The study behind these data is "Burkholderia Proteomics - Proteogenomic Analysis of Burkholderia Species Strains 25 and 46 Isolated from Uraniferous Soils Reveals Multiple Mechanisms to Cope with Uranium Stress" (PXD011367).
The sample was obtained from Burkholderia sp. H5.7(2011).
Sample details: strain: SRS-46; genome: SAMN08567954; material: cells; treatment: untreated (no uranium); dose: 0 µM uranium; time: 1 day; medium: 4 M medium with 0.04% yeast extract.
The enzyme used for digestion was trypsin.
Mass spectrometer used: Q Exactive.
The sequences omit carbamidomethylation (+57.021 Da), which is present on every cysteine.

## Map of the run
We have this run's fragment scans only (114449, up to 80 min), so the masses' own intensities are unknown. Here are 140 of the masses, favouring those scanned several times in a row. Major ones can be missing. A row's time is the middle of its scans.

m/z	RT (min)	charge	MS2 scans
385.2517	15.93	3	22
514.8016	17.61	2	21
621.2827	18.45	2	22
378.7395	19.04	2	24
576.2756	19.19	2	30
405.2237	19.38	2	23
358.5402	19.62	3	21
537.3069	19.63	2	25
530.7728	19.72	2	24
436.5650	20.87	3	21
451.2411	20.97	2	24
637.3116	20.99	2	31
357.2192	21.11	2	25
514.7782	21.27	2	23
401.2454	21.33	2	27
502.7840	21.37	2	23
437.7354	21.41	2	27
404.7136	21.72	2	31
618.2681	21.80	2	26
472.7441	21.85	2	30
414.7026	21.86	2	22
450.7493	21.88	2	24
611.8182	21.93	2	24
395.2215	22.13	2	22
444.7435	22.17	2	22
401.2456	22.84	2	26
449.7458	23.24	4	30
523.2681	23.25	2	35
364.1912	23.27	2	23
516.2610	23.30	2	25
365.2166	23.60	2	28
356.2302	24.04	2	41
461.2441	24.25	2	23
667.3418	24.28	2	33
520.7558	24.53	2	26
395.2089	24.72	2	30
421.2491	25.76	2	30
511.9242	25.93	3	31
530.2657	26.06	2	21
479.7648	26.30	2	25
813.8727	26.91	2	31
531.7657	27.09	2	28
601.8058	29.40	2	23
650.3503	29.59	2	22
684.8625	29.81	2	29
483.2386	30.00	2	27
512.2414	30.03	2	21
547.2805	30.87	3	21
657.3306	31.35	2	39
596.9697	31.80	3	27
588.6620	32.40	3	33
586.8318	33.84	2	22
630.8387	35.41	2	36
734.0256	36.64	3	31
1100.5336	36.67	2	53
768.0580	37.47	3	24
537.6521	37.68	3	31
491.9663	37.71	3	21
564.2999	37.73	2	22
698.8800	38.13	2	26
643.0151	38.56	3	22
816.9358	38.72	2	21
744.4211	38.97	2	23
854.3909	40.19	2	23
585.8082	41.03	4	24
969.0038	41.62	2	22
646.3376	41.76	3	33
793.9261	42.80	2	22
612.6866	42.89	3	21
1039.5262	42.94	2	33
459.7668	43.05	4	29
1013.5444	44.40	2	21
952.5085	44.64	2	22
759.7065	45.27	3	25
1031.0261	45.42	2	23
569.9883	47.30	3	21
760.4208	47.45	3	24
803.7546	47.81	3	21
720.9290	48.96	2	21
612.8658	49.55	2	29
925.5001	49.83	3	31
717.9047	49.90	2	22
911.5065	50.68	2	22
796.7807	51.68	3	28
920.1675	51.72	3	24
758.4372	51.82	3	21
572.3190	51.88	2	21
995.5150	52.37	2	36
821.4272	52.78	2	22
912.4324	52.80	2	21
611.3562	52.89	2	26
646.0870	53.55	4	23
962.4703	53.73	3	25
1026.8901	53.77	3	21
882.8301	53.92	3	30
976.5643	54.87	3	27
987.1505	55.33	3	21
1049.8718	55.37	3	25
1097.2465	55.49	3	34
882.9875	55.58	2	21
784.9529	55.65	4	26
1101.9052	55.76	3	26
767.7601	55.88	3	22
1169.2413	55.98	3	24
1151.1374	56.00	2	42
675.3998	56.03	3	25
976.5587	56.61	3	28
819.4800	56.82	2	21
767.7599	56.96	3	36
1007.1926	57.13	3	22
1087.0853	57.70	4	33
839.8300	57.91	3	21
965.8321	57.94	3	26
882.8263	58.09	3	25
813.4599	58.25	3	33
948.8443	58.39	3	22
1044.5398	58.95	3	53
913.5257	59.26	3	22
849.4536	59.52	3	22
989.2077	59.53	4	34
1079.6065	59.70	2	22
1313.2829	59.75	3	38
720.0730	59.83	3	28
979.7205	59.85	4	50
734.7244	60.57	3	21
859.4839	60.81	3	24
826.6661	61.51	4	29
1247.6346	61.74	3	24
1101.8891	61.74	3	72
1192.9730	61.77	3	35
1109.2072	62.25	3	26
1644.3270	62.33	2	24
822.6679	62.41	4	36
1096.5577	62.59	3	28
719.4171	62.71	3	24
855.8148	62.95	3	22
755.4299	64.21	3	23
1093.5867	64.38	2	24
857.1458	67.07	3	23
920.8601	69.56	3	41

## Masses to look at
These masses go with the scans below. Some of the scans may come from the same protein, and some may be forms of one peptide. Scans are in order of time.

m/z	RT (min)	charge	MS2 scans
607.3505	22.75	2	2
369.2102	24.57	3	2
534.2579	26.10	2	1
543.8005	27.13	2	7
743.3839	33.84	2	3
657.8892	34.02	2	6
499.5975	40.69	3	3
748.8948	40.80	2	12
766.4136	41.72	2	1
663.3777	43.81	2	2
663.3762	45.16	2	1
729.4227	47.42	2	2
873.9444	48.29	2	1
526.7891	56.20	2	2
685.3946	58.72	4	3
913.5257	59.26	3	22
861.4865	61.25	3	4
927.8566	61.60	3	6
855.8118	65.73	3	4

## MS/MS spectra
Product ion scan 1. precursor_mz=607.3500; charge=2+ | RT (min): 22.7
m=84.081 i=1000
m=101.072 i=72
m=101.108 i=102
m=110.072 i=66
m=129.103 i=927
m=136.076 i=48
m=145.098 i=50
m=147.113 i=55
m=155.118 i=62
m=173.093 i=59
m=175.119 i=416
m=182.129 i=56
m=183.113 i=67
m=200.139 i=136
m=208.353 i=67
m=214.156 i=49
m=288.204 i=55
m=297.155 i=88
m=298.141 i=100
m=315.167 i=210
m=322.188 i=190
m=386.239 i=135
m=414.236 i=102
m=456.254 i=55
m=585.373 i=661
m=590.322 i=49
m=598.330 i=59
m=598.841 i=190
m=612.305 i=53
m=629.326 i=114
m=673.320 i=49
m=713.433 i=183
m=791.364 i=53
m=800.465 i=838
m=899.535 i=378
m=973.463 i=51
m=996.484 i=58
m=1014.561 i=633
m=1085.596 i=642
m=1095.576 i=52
Assignment: KADVSQPTVIR
Match confidence: high
Protein: Glucokinase (glk, A0A0J5XF43, Burkholderia cepacia)
Peak identities: y(1) (175.119); y(2) (288.204); y(5) (585.373); y(6) (713.433); y(7) (800.465); y(8) (899.535); y(9) (1014.561); y(10) (1085.596); b(2) (200.139); b(3) (315.167); b(4) (414.236); b(6) (629.326); b(2)-18 (182.129); b(2)-17 (183.113); b(3)-18 (297.155); b(3)-17 (298.141); b(6)-17 (612.305); a(1) (101.108); a(4) (386.239); parent-17^2 (598.841); immonium K-17 (84.081); immonium Q (101.072)

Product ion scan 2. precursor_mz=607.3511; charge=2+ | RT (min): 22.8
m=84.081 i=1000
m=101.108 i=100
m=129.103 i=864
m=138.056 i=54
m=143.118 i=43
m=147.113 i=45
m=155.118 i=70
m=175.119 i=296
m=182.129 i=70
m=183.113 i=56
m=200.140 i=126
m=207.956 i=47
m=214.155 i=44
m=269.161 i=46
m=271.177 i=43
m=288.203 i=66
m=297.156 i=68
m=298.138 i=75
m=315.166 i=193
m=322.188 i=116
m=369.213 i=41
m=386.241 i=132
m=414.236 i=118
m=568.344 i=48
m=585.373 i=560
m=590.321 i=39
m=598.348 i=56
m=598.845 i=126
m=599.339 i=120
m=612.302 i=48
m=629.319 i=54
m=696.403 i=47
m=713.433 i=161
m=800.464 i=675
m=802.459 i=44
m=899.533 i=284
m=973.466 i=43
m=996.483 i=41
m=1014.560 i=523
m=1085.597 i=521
Same precursor as scan 1 and at about the same time. The peaks in common include scan 1's y(1), y(2), y(5), y(6), y(7), y(8), y(9) and y(10).
Assignment: KADVSQPTVIR
Match confidence: high
Protein: Glucokinase (glk, A0A0J5XF43, Burkholderia cepacia)
Peak identities: y(1) (175.119); y(2) (288.203); y(5) (585.373); y(6) (713.433); y(7) (800.464); y(8) (899.533); y(9) (1014.560); y(10) (1085.597); b(2) (200.140); b(3) (315.166); b(4) (414.236); y(2)-17 (271.177); y(5)-17 (568.344); y(6)-17 (696.403); b(2)-18 (182.129); b(2)-17 (183.113); b(3)-18 (297.156); b(3)-17 (298.138); b(6)-17 (612.302); a(1) (101.108); a(4) (386.241); parent-18^2 (598.348); immonium K-17 (84.081)

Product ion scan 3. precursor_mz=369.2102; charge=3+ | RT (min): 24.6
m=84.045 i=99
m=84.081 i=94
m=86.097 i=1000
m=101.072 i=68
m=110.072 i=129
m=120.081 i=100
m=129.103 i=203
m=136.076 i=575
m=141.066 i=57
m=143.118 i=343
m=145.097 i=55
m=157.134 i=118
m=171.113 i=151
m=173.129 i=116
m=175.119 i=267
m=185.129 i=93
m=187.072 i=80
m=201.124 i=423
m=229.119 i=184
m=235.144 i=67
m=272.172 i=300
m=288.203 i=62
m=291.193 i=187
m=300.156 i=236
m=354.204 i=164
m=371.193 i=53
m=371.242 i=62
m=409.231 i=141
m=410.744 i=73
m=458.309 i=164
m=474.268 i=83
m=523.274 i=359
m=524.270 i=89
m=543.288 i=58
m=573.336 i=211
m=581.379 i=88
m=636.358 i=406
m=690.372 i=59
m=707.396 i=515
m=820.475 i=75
Assignment: VADLALNHPR
Match confidence: high
Protein: Glucokinase (glk, A0A0J5XF43, Burkholderia cepacia)
Peak identities: y(1) (175.119); y(2) (272.172); y(3) (409.231); y(4) (523.274); y(5) (636.358); y(6) (707.396); y(6)^2 (354.204); y(7) (820.475); y(7)^2 (410.744); b(2) (171.113); y(6)-17 (690.372); a(2) (143.118); int(LA-28) (157.134); int(LA) (185.129); int(AD) (187.072); int(DL-28) (201.124); int(DL) (229.119); int(ADL) (300.156); int(ADLA) (371.193); immonium L/I (86.097); immonium H (110.072)

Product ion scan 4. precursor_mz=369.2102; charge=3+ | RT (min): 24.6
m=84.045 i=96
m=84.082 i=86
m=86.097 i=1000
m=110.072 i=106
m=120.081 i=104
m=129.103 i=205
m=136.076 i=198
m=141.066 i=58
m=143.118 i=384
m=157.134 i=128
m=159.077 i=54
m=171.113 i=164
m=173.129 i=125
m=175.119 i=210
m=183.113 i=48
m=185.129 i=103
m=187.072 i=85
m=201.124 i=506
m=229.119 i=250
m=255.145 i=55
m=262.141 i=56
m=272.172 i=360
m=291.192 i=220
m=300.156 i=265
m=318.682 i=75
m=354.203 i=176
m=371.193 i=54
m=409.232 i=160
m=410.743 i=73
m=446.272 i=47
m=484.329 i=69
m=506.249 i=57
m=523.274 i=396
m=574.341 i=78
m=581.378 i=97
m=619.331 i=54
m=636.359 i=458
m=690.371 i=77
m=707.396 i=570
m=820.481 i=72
Same precursor as scan 3 and at about the same time. Shared peaks include that scan's y(2), y(3), y(4), y(5), y(6), y(6)^2, y(7) and y(7)^2.
Assignment: VADLALNHPR
Match confidence: high
Protein: Glucokinase (glk, A0A0J5XF43, Burkholderia cepacia)
Peak identities: y(1) (175.119); y(2) (272.172); y(3) (409.232); y(4) (523.274); y(4)^2 (262.141); y(5) (636.359); y(5)^2 (318.682); y(6) (707.396); y(6)^2 (354.203); y(7) (820.481); y(7)^2 (410.743); b(2) (171.113); y(2)-17 (255.145); y(4)-17 (506.249); y(5)-17 (619.331); y(6)-17 (690.371); a(2) (143.118); int(LA-28) (157.134); int(AD-28) (159.077); int(LA) (185.129); int(AD) (187.072); int(DL-28) (201.124); int(DL) (229.119); int(ADL) (300.156); int(ADLA) (371.193); immonium L/I (86.097); immonium H (110.072)

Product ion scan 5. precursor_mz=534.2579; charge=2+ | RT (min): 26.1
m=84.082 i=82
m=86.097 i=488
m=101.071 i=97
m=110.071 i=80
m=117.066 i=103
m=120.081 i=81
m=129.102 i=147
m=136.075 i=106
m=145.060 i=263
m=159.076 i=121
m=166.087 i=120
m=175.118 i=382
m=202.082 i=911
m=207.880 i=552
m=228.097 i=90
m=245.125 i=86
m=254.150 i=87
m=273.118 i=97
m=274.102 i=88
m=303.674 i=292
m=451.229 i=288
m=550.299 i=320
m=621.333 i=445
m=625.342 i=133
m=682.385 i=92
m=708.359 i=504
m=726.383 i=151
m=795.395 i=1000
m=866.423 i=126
Assignment: SGGASSAVFER
Match confidence: high
Protein: Glucokinase (glk, A0A0J5XF43, Burkholderia cepacia)
Peak identities: y(1) (175.118); y(3) (451.229); y(4) (550.299); y(5) (621.333); y(6) (708.359); y(7) (795.395); b(2) (145.060); b(3) (202.082); b(4) (273.118); a(2) (117.066); a(4) (245.125); int(AS) (159.076); immonium F (120.081)

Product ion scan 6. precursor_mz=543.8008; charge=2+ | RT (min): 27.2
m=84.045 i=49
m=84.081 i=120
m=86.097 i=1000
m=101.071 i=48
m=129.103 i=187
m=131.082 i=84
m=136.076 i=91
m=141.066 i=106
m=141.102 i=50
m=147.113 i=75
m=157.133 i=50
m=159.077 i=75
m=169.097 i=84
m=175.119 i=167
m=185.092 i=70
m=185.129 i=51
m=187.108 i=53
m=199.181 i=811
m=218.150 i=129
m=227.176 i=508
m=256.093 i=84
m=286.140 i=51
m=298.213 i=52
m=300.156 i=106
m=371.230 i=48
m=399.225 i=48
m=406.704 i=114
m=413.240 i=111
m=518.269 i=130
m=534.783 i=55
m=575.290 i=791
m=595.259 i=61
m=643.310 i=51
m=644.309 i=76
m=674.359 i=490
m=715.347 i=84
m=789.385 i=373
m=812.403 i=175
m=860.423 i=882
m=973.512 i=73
Assignment: LLADVGGTNAR
Match confidence: high
Protein: Glucokinase (glk, A0A0J5XF43, Burkholderia cepacia)
Peak identities: y(1) (175.119); y(5) (518.269); y(6) (575.290); y(7) (674.359); y(8) (789.385); y(9) (860.423); y(10) (973.512); b(2) (227.176); b(3) (298.213); b(4) (413.240); a(2) (199.181); int(GT-28) (131.082); int(GT-18) (141.066); int(LA-28) (157.133); int(GT) (159.077); int(LA) (185.129); int(ADV) (286.140); int(LAD) (300.156); int(LADV) (399.225); immonium L/I (86.097)

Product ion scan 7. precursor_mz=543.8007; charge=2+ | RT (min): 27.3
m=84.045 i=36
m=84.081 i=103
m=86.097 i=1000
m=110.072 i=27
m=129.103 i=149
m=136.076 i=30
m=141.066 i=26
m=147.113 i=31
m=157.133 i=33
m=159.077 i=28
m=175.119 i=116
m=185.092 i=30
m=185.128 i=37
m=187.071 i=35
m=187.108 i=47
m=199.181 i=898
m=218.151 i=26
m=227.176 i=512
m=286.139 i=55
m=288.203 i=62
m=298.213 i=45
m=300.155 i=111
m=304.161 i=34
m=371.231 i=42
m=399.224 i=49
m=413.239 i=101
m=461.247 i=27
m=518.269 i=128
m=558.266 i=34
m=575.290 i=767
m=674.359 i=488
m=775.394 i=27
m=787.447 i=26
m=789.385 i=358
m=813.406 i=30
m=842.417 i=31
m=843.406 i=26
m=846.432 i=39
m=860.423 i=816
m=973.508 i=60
Same precursor as scan 6 and at about the same time. Recurring here: that scan's b(4), y(1), y(5), y(6), y(7), y(8), y(9) and y(10).
Assignment: LLADVGGTNAR
Match confidence: high
Protein: Glucokinase (glk, A0A0J5XF43, Burkholderia cepacia)
Peak identities: y(1) (175.119); y(4) (461.247); y(5) (518.269); y(6) (575.290); y(7) (674.359); y(8) (789.385); y(9) (860.423); y(10) (973.508); b(2) (227.176); b(3) (298.213); b(4) (413.239); y(6)-17 (558.266); y(9)-18 (842.417); a(2) (199.181); int(GT-18) (141.066); int(LA-28) (157.133); int(GT) (159.077); int(LA) (185.128); int(AD) (187.071); int(ADV) (286.139); int(LAD) (300.155); int(LADV) (399.224); immonium L/I (86.097)

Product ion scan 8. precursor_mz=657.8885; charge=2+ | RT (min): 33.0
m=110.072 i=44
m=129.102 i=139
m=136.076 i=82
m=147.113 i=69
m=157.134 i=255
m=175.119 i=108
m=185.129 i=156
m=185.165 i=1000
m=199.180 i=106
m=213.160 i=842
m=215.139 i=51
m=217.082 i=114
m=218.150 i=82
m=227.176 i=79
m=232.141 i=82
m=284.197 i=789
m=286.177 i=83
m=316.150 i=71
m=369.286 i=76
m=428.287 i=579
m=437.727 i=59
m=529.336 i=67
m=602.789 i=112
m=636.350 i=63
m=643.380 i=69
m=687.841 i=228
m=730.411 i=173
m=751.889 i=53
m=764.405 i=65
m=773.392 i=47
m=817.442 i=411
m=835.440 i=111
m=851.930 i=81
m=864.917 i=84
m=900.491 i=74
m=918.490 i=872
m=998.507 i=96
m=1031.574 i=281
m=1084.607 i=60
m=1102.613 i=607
Assignment: VIAITSSNTPLAK
Match confidence: high
Protein: Glucokinase (glk, A0A0J5XF43, Burkholderia cepacia)
Peak identities: y(1) (147.113); y(2) (218.150); y(4) (428.287); y(5) (529.336); y(6) (643.380); y(7) (730.411); y(8) (817.442); y(9) (918.490); y(10) (1031.574); y(11) (1102.613); b(2) (213.160); b(3) (284.197); y(1)-18 (129.102); y(11)-18 (1084.607); a(2) (185.165); int(IA-28) (157.134); int(IA) (185.129); int(IT) (215.139); int(AIT) (286.177)
Probable co-eluting peptide: TDVYAQAVYQR [z=2] - y(1) (175.119); b(2) (217.082); b(3) (316.150); y(5) (636.350); y(6) (764.405); y(7) (835.440); y(8) (998.507)

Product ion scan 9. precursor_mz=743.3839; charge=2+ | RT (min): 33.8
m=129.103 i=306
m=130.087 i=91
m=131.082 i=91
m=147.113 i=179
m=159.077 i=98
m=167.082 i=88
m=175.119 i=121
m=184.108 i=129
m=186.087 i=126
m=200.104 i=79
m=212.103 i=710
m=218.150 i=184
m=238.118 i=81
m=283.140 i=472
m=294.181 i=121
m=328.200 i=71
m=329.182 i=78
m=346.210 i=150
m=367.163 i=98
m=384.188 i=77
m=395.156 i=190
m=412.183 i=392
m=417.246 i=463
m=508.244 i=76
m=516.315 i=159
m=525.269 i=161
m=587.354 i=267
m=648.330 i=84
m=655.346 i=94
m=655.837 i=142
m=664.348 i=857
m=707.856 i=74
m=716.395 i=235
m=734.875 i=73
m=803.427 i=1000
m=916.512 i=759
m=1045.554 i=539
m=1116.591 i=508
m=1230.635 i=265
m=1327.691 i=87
Assignment: ASTNGELPEAVAQAK
Match confidence: high
Protein: Glucokinase (glk, A0A0J5XF43, Burkholderia cepacia)
Peak identities: y(1) (147.113); y(2) (218.150); y(3) (346.210); y(4) (417.246); y(5) (516.315); y(6) (587.354); y(7) (716.395); y(13) (1327.691); y(13)^2 (664.348); b(2) (159.077); y(1)-18 (129.103); y(1)-17 (130.087); y(3)-18 (328.200); y(3)-17 (329.182); y(13)-18^2 (655.346); y(13)-17^2 (655.837); a(2) (131.082); parent-17^2 (734.875)

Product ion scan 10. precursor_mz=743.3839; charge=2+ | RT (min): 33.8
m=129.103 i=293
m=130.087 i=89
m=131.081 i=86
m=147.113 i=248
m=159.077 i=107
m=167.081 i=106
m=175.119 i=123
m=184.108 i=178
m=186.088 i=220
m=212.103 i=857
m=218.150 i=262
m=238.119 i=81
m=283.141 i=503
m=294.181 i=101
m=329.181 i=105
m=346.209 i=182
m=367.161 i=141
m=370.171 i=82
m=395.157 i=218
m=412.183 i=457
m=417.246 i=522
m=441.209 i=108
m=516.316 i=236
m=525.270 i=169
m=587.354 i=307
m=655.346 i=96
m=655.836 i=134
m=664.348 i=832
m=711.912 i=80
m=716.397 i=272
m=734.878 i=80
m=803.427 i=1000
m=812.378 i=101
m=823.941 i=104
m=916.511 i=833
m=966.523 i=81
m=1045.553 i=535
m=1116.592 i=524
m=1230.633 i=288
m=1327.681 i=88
Same precursor as scan 9 and at about the same time. Recurring here: scan 9's y(2), y(3), y(4), y(5), y(6), y(7), y(13) and y(13)^2.
Assignment: ASTNGELPEAVAQAK
Match confidence: high
Protein: Glucokinase (glk, A0A0J5XF43, Burkholderia cepacia)
Peak identities: y(1) (147.113); y(2) (218.150); y(3) (346.209); y(4) (417.246); y(5) (516.316); y(6) (587.354); y(7) (716.397); y(13) (1327.681); y(13)^2 (664.348); b(2) (159.077); y(1)-18 (129.103); y(1)-17 (130.087); y(3)-17 (329.181); y(13)-18^2 (655.346); y(13)-17^2 (655.836); a(2) (131.081)

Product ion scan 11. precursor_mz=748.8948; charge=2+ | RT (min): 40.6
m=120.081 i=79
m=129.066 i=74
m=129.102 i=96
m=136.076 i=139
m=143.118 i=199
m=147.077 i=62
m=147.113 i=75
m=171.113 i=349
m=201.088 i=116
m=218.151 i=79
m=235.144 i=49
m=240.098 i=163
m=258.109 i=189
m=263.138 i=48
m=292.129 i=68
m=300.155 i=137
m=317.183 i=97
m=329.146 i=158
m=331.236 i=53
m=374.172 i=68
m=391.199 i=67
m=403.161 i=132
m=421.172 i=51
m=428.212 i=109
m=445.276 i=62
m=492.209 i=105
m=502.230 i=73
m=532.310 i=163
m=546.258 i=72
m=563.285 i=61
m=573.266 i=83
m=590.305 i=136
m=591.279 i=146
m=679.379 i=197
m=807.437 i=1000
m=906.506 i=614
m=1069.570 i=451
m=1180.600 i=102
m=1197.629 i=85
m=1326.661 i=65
Assignment: VAEQYVGAFSNLAK
Match confidence: high
Protein: Paraslipin (DF015_07990, A0AB74DB25, Burkholderia ubonensis)
Peak identities: y(1) (147.113); y(2) (218.151); y(3) (331.236); y(4) (445.276); y(5) (532.310); y(6) (679.379); y(8) (807.437); y(9) (906.506); y(10) (1069.570); y(11) (1197.629); y(12) (1326.661); b(2) (171.113); b(3) (300.155); b(4) (428.212); b(5) (591.279); y(1)-18 (129.102); y(11)-17 (1180.600); b(5)-18 (573.266); a(2) (143.118); a(5) (563.285); int(GA) (129.066); int(AE) (201.088); int(YV-28) (235.144); int(EQ-18) (240.098); int(EQ) (258.109); int(YV) (263.138); int(QY) (292.129); int(AEQ) (329.146); int(QYV) (391.199); int(EQY-18) (403.161); int(EQY) (421.172); int(AEQY) (492.209); immonium F (120.081); immonium Y (136.076)

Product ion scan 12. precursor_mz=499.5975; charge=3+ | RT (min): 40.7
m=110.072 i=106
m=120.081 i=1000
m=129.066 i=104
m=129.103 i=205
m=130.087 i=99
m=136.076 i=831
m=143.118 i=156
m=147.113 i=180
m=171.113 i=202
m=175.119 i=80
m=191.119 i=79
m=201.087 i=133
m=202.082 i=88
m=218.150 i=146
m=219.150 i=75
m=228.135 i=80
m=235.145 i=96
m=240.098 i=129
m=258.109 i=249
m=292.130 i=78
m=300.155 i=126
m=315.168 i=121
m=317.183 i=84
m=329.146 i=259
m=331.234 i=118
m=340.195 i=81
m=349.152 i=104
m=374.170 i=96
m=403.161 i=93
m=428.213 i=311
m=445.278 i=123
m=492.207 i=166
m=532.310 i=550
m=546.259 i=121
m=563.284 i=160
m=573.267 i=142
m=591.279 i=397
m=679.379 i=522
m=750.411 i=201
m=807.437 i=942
Same neutral mass as scan 11, in a different charge state and at about the same time. Recurring here: scan 11's b(5), y(1), y(2), y(3), y(4), y(5), y(6) and y(8).
Assignment: VAEQYVGAFSNLAK
Match confidence: high
Protein: Paraslipin (DF015_07990, A0AB74DB25, Burkholderia ubonensis)
Peak identities: y(1) (147.113); y(2) (218.150); y(3) (331.234); y(4) (445.278); y(5) (532.310); y(6) (679.379); y(6)^2 (340.195); y(7) (750.411); y(8) (807.437); b(2) (171.113); b(3) (300.155); b(4) (428.213); b(5) (591.279); y(1)-18 (129.103); y(1)-17 (130.087); b(5)-18 (573.267); a(2) (143.118); a(5) (563.284); int(GA) (129.066); int(AE) (201.087); int(SN) (202.082); int(NL) (228.135); int(EQ-18) (240.098); int(EQ) (258.109); int(QY) (292.130); int(SNL) (315.168); int(AEQ) (329.146); int(FSN) (349.152); int(AEQY) (492.207); immonium F (120.081); immonium Y (136.076)

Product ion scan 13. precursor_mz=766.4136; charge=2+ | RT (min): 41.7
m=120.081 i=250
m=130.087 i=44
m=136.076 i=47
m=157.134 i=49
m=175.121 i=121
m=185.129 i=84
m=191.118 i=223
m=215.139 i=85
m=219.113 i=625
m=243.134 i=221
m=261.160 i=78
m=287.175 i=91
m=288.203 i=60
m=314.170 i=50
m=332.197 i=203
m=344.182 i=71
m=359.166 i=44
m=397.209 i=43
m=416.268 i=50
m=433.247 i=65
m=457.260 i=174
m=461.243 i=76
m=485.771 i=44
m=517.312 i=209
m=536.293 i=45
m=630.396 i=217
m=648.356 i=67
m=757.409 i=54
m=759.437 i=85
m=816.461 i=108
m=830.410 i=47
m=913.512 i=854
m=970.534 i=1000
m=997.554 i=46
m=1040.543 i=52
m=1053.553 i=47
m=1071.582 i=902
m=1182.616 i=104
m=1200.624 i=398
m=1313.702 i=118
Assignment: FALETGPGEITQIR
Match confidence: high
Protein: Glucokinase (glk, A0A0J5XF43, Burkholderia cepacia)
Peak identities: y(1) (175.121); y(2) (288.203); y(3) (416.268); y(4) (517.312); y(5) (630.396); y(6) (759.437); y(7) (816.461); y(8) (913.512); y(8)^2 (457.260); y(9) (970.534); y(9)^2 (485.771); y(10) (1071.582); y(10)^2 (536.293); y(11) (1200.624); y(12) (1313.702); b(2) (219.113); b(3) (332.197); b(4) (461.243); y(11)-18 (1182.616); y(12)-18^2 (648.356); a(2) (191.118); a(4) (433.247); parent-18^2 (757.409); int(AL-28) (157.134); int(AL) (185.129); int(IT) (215.139); int(LE) (243.134); int(ALE) (314.170); int(LET) (344.182); int(PGEI) (397.209); immonium F (120.081)

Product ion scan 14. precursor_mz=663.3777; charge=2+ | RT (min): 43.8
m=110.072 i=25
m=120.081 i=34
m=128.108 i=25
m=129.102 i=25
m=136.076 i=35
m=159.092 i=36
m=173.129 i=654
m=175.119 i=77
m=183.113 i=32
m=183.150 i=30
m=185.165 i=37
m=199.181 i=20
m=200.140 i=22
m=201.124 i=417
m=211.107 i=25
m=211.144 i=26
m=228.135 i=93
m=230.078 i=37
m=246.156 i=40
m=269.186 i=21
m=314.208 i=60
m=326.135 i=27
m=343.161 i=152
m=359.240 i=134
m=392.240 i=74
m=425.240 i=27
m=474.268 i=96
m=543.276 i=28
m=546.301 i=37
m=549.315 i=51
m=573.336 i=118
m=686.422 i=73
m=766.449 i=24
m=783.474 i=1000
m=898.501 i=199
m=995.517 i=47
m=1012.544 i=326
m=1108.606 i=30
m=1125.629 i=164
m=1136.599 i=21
Assignment: SIINDPIVDIAR
Match confidence: high
Protein: Glucokinase (glk, A0A0J5XF43, Burkholderia cepacia)
Peak identities: y(1) (175.119); y(2) (246.156); y(3) (359.240); y(4) (474.268); y(5) (573.336); y(6) (686.422); y(7) (783.474); y(7)^2 (392.240); y(8) (898.501); y(9) (1012.544); y(10) (1125.629); b(2) (201.124); b(3) (314.208); b(5) (543.276); y(7)-17 (766.449); y(9)-17 (995.517); y(10)-17 (1108.606); b(2)-18 (183.113); a(2) (173.129); int(PI-28) (183.150); int(IN-28) (200.140); int(PI) (211.144); int(IN) (228.135); int(ND) (230.078); int(IND) (343.161); int(DPIV) (425.240)

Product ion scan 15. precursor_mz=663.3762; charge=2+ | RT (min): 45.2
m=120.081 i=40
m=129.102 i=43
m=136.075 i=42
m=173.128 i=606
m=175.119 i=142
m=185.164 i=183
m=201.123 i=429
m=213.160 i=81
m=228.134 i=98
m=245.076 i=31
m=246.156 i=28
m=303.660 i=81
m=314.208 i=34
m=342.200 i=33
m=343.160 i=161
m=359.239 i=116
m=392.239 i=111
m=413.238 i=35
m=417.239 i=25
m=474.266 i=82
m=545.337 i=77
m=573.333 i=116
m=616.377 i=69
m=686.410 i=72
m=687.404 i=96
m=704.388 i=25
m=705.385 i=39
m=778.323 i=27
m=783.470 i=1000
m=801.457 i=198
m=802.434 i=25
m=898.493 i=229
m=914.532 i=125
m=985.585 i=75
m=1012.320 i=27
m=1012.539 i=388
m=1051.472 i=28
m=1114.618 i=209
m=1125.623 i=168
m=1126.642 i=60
Same precursor as scan 14. The peaks in common include that scan's y(3), y(4), y(5), y(7), y(7)^2, y(8), y(9) and y(10).
Assignment: SIINDPIVDIAR
Match confidence: high
Protein: Glucokinase (glk, A0A0J5XF43, Burkholderia cepacia)
Peak identities: y(1) (175.119); y(2) (246.156); y(3) (359.239); y(4) (474.266); y(5) (573.333); y(7) (783.470); y(7)^2 (392.239); y(8) (898.493); y(9) (1012.539); y(10) (1125.623); b(2) (201.123); b(3) (314.208); a(2) (173.128); int(IN) (228.134); int(IND) (343.160)
Probable co-eluting peptide: IVEALNAAGSLLR [z=2] - b(2) (213.160); b(3) (342.200); b(4) (413.238); y(5) (545.337); y(6) (616.377); y(8) (801.457); y(11) (1114.618)

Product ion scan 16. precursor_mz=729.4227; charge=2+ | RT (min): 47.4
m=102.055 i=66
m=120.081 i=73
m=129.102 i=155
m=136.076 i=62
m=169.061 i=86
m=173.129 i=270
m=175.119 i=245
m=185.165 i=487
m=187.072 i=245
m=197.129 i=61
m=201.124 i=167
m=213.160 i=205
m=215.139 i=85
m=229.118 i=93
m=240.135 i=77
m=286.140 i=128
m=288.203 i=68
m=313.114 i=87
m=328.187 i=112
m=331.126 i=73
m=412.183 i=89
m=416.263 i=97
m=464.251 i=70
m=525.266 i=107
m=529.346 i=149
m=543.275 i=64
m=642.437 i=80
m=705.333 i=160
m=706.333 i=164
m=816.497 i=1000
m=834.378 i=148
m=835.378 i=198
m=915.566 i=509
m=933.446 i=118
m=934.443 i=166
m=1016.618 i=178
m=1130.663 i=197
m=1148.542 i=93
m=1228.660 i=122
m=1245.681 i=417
Assignment: VLDNTVSSILQLR
Match confidence: high
Protein: a variant or close relative of Glucokinase (glk, A0A0J5XF43, Burkholderia cepacia)
Peak identities: y(1) (175.119); y(2) (288.203); y(3) (416.263); y(4) (529.346); y(5) (642.437); y(7) (816.497); y(8) (915.566); y(9) (1016.618); y(10) (1130.663); y(11) (1245.681); b(2) (213.160); b(3) (328.187); b(5) (543.275); y(11)-17 (1228.660); b(5)-18 (525.266); a(2) (185.165); int(TV-28) (173.129); int(TV) (201.124); int(LD) (229.118); int(DNT-18) (313.114); int(DNT) (331.126)

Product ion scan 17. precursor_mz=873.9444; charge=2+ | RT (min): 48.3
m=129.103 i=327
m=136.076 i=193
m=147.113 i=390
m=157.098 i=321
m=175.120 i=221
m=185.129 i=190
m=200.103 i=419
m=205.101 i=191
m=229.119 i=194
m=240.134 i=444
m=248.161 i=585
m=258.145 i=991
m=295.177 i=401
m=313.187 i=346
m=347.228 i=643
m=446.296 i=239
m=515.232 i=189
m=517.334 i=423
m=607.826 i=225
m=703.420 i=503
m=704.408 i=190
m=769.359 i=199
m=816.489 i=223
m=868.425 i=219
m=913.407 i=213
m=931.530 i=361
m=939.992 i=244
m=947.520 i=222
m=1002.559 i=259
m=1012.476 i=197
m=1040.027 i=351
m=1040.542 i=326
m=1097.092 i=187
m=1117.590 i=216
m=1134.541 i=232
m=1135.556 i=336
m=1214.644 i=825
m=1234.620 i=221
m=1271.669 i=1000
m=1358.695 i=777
Assignment: no confident match

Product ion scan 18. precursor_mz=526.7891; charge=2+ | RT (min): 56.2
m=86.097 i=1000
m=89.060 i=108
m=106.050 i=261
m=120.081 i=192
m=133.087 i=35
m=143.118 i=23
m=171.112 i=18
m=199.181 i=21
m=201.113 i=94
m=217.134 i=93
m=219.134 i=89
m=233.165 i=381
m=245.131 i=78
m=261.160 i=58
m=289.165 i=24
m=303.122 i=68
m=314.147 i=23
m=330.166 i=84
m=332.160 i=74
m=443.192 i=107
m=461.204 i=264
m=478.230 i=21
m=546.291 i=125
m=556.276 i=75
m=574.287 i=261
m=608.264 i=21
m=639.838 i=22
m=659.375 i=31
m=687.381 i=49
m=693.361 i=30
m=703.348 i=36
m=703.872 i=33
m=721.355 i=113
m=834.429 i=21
Assignment: FIPFSELLS
Match confidence: low
Also possible: FLPFSELLS - low
Protein: Molybdopterin molybdenumtransferase (DM43_3812, A0AA89CJ72, Burkholderia cepacia)
Peak identities (best match): y(1) (106.050); y(2) (219.134); b(2) (261.160); b(6) (721.355); b(6)-18 (703.348); a(2) (233.165); a(6) (693.361); int(PF-28) (217.134); int(PF) (245.131); int(SEL) (330.166); int(PFS) (332.160); int(PFSE) (461.204); int(PFSEL) (574.287); immonium L/I (86.097); immonium F (120.081)

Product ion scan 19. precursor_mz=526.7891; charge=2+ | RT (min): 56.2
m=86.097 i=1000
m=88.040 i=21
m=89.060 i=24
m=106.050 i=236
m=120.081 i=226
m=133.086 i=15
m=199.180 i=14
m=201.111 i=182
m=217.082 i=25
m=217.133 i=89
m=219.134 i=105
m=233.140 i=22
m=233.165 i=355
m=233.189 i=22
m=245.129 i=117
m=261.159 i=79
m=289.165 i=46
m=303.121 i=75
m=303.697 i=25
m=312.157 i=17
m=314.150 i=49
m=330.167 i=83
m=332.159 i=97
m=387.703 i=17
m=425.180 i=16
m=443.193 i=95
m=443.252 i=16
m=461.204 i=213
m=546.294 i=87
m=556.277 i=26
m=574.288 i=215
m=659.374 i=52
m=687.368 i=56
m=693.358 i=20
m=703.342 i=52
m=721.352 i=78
Assignment: FIPFSELLS
Match confidence: low
Also possible: FLPFSELLS - low
Protein: Molybdopterin molybdenumtransferase (DM43_3812, A0AA89CJ72, Burkholderia cepacia)
Peak identities (best match): y(1) (106.050); y(2) (219.134); b(2) (261.159); b(6) (721.352); y(1)-18 (88.040); y(4)-18 (443.252); b(6)-18 (703.342); a(2) (233.165); a(6) (693.358); int(SE) (217.082); int(PF-28) (217.133); int(PF) (245.129); int(SEL-18) (312.157); int(PFS-18) (314.150); int(SEL) (330.167); int(PFS) (332.159); int(PFSE) (461.204); int(PFSEL) (574.288); int(PFSELL) (687.368); immonium L/I (86.097); immonium F (120.081)

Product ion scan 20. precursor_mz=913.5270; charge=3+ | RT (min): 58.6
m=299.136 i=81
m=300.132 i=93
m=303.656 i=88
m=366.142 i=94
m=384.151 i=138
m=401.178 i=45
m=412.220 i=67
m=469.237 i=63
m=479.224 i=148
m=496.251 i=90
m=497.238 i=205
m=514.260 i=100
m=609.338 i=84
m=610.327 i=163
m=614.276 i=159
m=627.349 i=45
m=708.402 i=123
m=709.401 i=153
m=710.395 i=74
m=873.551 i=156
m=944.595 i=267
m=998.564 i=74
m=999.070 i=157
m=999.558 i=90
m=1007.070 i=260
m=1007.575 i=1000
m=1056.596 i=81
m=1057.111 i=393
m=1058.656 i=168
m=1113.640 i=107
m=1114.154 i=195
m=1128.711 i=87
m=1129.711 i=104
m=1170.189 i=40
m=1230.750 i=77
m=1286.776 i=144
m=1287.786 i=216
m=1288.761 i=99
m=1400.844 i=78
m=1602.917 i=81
Assignment: QGNTLIVPSNLSDLGTAIASALSIVKR
Match confidence: fairly high
Protein: Paraslipin (DF015_07990, A0AB74DB25, Burkholderia ubonensis)
Peak identities: y(8) (873.551); y(9) (944.595); y(11) (1128.711); y(13) (1286.776); y(20)^2 (1007.070); y(21)^2 (1056.596); b(3) (300.132); b(4) (401.178); b(5) (514.260); b(6) (627.349); y(20)-17^2 (998.564); b(4)-17 (384.151); b(5)-18 (496.251); b(5)-17 (497.238); b(6)-18 (609.338); b(6)-17 (610.327); b(7)-18 (708.402); int(PSN) (299.136); int(PSNL) (412.220); int(PSNLSD) (614.276); y(20)-17^2+i (999.070); y(11)+i (1129.711); y(13)+i (1287.786)

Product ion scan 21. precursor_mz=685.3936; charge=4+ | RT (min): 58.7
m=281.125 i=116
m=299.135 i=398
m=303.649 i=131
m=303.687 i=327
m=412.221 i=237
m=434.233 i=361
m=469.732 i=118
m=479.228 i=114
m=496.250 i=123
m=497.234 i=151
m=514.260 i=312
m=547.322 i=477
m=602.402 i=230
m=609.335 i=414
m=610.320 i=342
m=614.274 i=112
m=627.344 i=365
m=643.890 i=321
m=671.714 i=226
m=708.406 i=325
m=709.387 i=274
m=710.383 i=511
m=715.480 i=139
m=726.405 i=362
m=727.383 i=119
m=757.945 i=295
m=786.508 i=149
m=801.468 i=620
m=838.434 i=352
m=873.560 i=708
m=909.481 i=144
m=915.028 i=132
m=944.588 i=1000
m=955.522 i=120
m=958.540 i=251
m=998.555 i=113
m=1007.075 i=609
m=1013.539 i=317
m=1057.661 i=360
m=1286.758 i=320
The same neutral mass as scan 20, at another charge and at about the same time. Recurring here: scan 20's b(5), b(6), y(8), y(9), y(13) and y(20)^2.
Assignment: QGNTLIVPSNLSDLGTAIASALSIVKR
Match confidence: high
Protein: Paraslipin (DF015_07990, A0AB74DB25, Burkholderia ubonensis)
Peak identities: y(5) (602.402); y(6) (715.480); y(7) (786.508); y(8) (873.560); y(9) (944.588); y(10) (1057.661); y(13) (1286.758); y(13)^2 (643.890); y(15)^2 (757.945); y(16)^2 (801.468); y(18)^2 (915.028); y(19)^2 (958.540); y(20)^2 (1007.075); y(20)^3 (671.714); b(5) (514.260); b(6) (627.344); b(7) (726.405); y(20)-17^2 (998.555); b(5)-18 (496.250); b(5)-17 (497.234); b(6)-18 (609.335); b(6)-17 (610.320); b(7)-18 (708.406); b(7)-17 (709.387); int(PSN-18) (281.125); int(PSN) (299.135); int(PSNL) (412.221); int(PSNLSD) (614.274)

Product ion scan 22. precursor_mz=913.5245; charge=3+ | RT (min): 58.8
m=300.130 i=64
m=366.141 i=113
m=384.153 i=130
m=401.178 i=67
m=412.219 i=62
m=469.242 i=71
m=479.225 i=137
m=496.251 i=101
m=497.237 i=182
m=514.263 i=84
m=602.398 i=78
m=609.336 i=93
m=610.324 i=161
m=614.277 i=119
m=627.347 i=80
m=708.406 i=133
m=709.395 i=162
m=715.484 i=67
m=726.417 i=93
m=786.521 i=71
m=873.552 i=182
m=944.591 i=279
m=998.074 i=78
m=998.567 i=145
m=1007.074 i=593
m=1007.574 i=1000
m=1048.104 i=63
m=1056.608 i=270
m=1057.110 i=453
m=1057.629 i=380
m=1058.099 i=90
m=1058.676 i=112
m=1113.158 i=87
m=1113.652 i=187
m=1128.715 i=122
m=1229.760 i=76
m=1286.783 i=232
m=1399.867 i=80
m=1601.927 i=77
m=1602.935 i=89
The same neutral mass as scan 21, at another charge and at about the same time. Recurring here: that scan's b(7), y(5), y(6), y(7), y(8), y(9), y(13) and y(20)^2.
Assignment: QGNTLIVPSNLSDLGTAIASALSIVKR
Match confidence: high
Protein: Paraslipin (DF015_07990, A0AB74DB25, Burkholderia ubonensis)
Peak identities: y(5) (602.398); y(6) (715.484); y(7) (786.521); y(8) (873.552); y(9) (944.591); y(11) (1128.715); y(12) (1229.760); y(13) (1286.783); y(14) (1399.867); y(16) (1601.927); y(20)^2 (1007.074); y(21)^2 (1056.608); y(22)^2 (1113.158); b(3) (300.130); b(4) (401.178); b(5) (514.263); b(6) (627.347); b(7) (726.417); y(20)-18^2 (998.074); y(20)-17^2 (998.567); b(4)-17 (384.153); b(5)-18 (496.251); b(5)-17 (497.237); b(6)-18 (609.336); b(6)-17 (610.324); b(7)-18 (708.406); b(7)-17 (709.395); int(PSNL) (412.219); int(PSNLSD) (614.277); y(20)^2+i (1007.574); y(21)^2+i (1057.110); y(22)^2+i (1113.652); y(16)+i (1602.935)

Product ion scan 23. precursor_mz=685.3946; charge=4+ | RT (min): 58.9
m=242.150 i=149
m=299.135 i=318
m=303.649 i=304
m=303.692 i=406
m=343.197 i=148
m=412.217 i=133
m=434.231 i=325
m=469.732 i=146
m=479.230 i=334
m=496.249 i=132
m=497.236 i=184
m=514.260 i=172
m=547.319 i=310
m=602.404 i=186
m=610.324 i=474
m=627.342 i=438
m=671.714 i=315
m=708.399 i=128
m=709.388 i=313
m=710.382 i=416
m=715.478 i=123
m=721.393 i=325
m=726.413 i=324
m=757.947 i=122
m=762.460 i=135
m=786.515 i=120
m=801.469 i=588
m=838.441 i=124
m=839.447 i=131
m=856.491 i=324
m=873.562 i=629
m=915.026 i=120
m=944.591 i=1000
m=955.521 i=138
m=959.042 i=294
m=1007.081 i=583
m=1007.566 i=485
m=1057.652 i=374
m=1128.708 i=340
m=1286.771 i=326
Same neutral mass as scan 22, in a different charge state and at about the same time. Shared peaks include scan 22's y(5), y(6), y(7), y(8), y(9), y(11), y(13) and y(20)^2.
Assignment: QGNTLIVPSNLSDLGTAIASALSIVKR
Match confidence: high
Protein: Paraslipin (DF015_07990, A0AB74DB25, Burkholderia ubonensis)
Peak identities: y(5) (602.404); y(6) (715.478); y(7) (786.515); y(8) (873.562); y(9) (944.591); y(10) (1057.652); y(11) (1128.708); y(13) (1286.771); y(15)^2 (757.947); y(16)^2 (801.469); y(18)^2 (915.026); y(20)^2 (1007.081); y(20)^3 (671.714); b(5) (514.260); b(6) (627.342); b(7) (726.413); b(5)-18 (496.249); b(5)-17 (497.236); b(6)-17 (610.324); b(7)-18 (708.399); b(7)-17 (709.388); int(PSN) (299.135); int(LGTA) (343.197); int(PSNL) (412.217)

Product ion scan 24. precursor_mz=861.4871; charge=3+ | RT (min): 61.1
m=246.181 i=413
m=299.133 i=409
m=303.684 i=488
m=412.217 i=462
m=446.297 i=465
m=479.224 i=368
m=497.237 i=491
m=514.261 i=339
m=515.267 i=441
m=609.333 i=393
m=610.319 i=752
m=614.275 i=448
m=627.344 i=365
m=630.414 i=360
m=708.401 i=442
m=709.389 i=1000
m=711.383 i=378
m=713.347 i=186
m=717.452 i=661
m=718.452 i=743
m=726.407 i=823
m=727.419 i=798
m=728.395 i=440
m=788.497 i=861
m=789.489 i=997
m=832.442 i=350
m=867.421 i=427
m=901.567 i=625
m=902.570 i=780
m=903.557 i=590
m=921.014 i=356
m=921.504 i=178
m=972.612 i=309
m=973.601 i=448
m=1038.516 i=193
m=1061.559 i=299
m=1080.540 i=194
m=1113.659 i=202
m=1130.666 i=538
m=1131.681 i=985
Relative to scan 21, this peptide measures about 156.11 Da lighter. The peaks in common include that scan's b(5), b(6) and b(7). Shifted by that mass: that scan's y(5) to 446.297 (y(4) here), y(7) to 630.414 (y(6) here), y(8) to 717.452 (y(7) here), y(9) to 788.497 (y(8) here), y(10) to 901.567 (y(9) here).
Assignment: QGNTLIVPSNLSDLGTAIASALSIVK
Match confidence: fairly high
Protein: Paraslipin (DF015_07990, A0AB74DB25, Burkholderia ubonensis)
Peak identities: y(2) (246.181); y(4) (446.297); y(6) (630.414); y(7) (717.452); y(8) (788.497); y(9) (901.567); y(10) (972.612); y(12) (1130.666); b(5) (514.261); b(6) (627.344); b(7) (726.407); y(12)-17 (1113.659); b(5)-17 (497.237); b(6)-18 (609.333); b(6)-17 (610.319); b(7)-18 (708.401); b(7)-17 (709.389); int(PSN) (299.133); int(PSNL) (412.217); int(PSNLSD) (614.275)

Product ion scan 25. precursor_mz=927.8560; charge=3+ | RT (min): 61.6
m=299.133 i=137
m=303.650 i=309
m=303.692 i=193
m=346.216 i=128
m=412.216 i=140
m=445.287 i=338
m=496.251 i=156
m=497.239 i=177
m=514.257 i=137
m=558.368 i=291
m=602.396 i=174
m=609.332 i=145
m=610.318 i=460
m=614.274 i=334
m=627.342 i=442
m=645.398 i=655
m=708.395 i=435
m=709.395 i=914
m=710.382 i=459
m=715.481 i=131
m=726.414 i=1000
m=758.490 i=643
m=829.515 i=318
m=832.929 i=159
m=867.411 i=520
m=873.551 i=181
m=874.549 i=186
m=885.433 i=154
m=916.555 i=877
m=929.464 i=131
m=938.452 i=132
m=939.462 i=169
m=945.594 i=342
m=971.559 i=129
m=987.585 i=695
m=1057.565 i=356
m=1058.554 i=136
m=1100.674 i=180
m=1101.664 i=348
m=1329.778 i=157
Against scan 20, this peptide measures about 42.99 Da heavier. Shared peaks include scan 20's b(5) and b(6). Moved by the same mass: that scan's y(8) to 916.555, y(9) to 987.585, y(13) to 1329.778.
Assignment: QGNTLIVPSNLSDLGTAIASALSIVK[Carbamyl]R
Match confidence: fairly high
Protein: Paraslipin (DF015_07990, A0AB74DB25, Burkholderia ubonensis)
Peak identities: y(2) (346.216); y(3) (445.287); y(4) (558.368); y(5) (645.398); y(6) (758.490); y(7) (829.515); y(8) (916.555); y(9) (987.585); y(10) (1100.674); y(13) (1329.778); b(5) (514.257); b(6) (627.342); b(7) (726.414); b(5)-18 (496.251); b(5)-17 (497.239); b(6)-18 (609.332); b(6)-17 (610.318); b(7)-18 (708.395); b(7)-17 (709.395); int(PSN) (299.133); int(PSNL) (412.216); int(PSNLSD) (614.274)

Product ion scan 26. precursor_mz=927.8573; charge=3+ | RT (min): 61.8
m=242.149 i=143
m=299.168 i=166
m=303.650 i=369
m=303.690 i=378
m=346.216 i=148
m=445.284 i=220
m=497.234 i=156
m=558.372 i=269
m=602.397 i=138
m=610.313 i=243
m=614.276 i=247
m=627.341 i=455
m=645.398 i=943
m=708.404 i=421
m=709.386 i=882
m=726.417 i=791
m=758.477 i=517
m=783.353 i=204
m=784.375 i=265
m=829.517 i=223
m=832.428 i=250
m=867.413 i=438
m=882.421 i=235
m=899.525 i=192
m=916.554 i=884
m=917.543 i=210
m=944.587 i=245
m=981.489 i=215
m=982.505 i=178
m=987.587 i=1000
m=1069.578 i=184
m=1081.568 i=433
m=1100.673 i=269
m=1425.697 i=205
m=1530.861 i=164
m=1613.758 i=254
Assignment: QGNTLIVPSNLSDLGTAIASALSIVK[Carbamyl]R
Match confidence: low
Protein: Paraslipin (DF015_07990, A0AB74DB25, Burkholderia ubonensis), if the peptide is right
Peak identities: y(2) (346.216); y(3) (445.284); y(4) (558.372); y(5) (645.398); y(6) (758.477); y(7) (829.517); y(8) (916.554); y(9) (987.587); y(10) (1100.673); b(6) (627.341); b(7) (726.417); y(8)-17 (899.525); y(21)-17^2 (1069.578); b(5)-17 (497.234); b(6)-17 (610.313); b(7)-18 (708.404); b(7)-17 (709.386); int(PSNLSD) (614.276)

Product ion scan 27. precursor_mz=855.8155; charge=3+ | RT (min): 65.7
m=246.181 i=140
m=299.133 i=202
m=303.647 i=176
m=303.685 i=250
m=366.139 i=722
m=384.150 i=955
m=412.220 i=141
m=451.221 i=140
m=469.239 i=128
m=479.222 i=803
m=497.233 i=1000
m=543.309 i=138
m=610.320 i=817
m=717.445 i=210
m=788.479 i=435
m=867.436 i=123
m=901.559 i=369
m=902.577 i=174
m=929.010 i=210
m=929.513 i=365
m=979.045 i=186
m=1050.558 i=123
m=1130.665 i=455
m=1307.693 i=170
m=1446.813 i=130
Compared with scan 24, the neutral mass is about 17.01 Da lighter. Recurring here: scan 24's y(2), y(7), y(8), y(9) and y(12). Moved by the same mass: that scan's b(6) to 610.320.
Assignment: [Gln->pyro-Glu]-QGNTLIVPSNLSDLGTAIASALSIVK
Match confidence: fairly high
Protein: Paraslipin (DF015_07990, A0AB74DB25, Burkholderia ubonensis)
Peak identities: y(2) (246.181); y(7) (717.445); y(8) (788.479); y(9) (901.559); y(12) (1130.665); y(19)^2 (929.010); b(4) (384.150); b(5) (497.233); b(6) (610.320); b(4)-18 (366.139); b(5)-18 (479.222); a(5) (469.239); int(PSN) (299.133); y(19)^2+i (929.513)

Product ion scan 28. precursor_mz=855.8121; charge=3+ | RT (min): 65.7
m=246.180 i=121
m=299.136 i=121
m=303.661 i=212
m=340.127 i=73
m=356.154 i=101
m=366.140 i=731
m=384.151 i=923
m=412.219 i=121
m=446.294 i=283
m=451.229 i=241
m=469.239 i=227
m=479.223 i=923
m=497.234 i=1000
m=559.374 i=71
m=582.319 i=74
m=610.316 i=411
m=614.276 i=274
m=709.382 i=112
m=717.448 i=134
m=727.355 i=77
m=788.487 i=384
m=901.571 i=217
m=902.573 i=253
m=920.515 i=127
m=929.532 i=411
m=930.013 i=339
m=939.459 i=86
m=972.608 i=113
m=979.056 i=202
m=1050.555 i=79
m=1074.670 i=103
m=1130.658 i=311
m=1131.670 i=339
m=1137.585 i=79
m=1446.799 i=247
The same precursor as scan 27 and at about the same time. Shared peaks include scan 27's b(4), b(5), b(6), y(2), y(7), y(8), y(9) and y(12).
Assignment: [Gln->pyro-Glu]-QGNTLIVPSNLSDLGTAIASALSIVK
Match confidence: fairly high
Protein: Paraslipin (DF015_07990, A0AB74DB25, Burkholderia ubonensis)
Peak identities: y(2) (246.180); y(4) (446.294); y(5) (559.374); y(7) (717.448); y(8) (788.487); y(9) (901.571); y(10) (972.608); y(12) (1130.658); b(4) (384.151); b(5) (497.234); b(6) (610.316); b(7) (709.382); y(19)-17^2 (920.515); b(4)-18 (366.140); b(5)-18 (479.223); a(4) (356.154); a(5) (469.239); a(6) (582.319); int(PSN) (299.136); int(PSNL) (412.219); int(PSNLSD) (614.276); y(12)+i (1131.670)

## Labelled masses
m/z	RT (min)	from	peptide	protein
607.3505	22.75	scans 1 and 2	KADVSQPTVIR	glk
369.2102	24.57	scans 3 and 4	VADLALNHPR	glk
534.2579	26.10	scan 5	SGGASSAVFER	glk
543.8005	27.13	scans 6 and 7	LLADVGGTNAR	glk
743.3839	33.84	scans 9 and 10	ASTNGELPEAVAQAK	glk
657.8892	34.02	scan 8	VIAITSSNTPLAK	glk
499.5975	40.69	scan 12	VAEQYVGAFSNLAK	Paraslipin (A0AB74DB25)
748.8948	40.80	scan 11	VAEQYVGAFSNLAK	Paraslipin (A0AB74DB25)
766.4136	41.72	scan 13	FALETGPGEITQIR	glk
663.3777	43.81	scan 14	SIINDPIVDIAR	glk
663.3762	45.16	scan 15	SIINDPIVDIAR	glk
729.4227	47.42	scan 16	VLDNTVSSILQLR	a variant or close relative of glk
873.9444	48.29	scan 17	unlabelled	-
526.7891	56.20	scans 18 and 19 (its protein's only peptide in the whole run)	FIPFSELLS (I or L uncertain)	Molybdopterin molybdenumtransferase (A0AA89CJ72) (rests on one peptide)
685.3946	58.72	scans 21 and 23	QGNTLIVPSNLSDLGTAIASALSIVKR	Paraslipin (A0AB74DB25)
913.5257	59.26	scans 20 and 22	QGNTLIVPSNLSDLGTAIASALSIVKR	Paraslipin (A0AB74DB25)
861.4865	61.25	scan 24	QGNTLIVPSNLSDLGTAIASALSIVK	Paraslipin (A0AB74DB25)
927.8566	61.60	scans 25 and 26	QGNTLIVPSNLSDLGTAIASALSIVK[Carbamyl]R	Paraslipin (A0AB74DB25)
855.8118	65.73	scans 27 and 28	[Gln->pyro-Glu]-QGNTLIVPSNLSDLGTAIASALSIVK	Paraslipin (A0AB74DB25)

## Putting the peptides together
- Scans 1, 2, 3, 4, 5, 6, 7, 8, 9, 10, 13, 14, 15 and 16: 9 peptides of Glucokinase (glk, A0A0J5XF43, Burkholderia cepacia) or of its close relatives.
- Scans 11, 12, 20, 21, 22, 23, 24, 25, 27 and 28: 3 peptides of Paraslipin (DF015_07990, A0AB74DB25, Burkholderia ubonensis). These scans cover residues 262-302 of its 315 residues. Scan 26 may belong here too.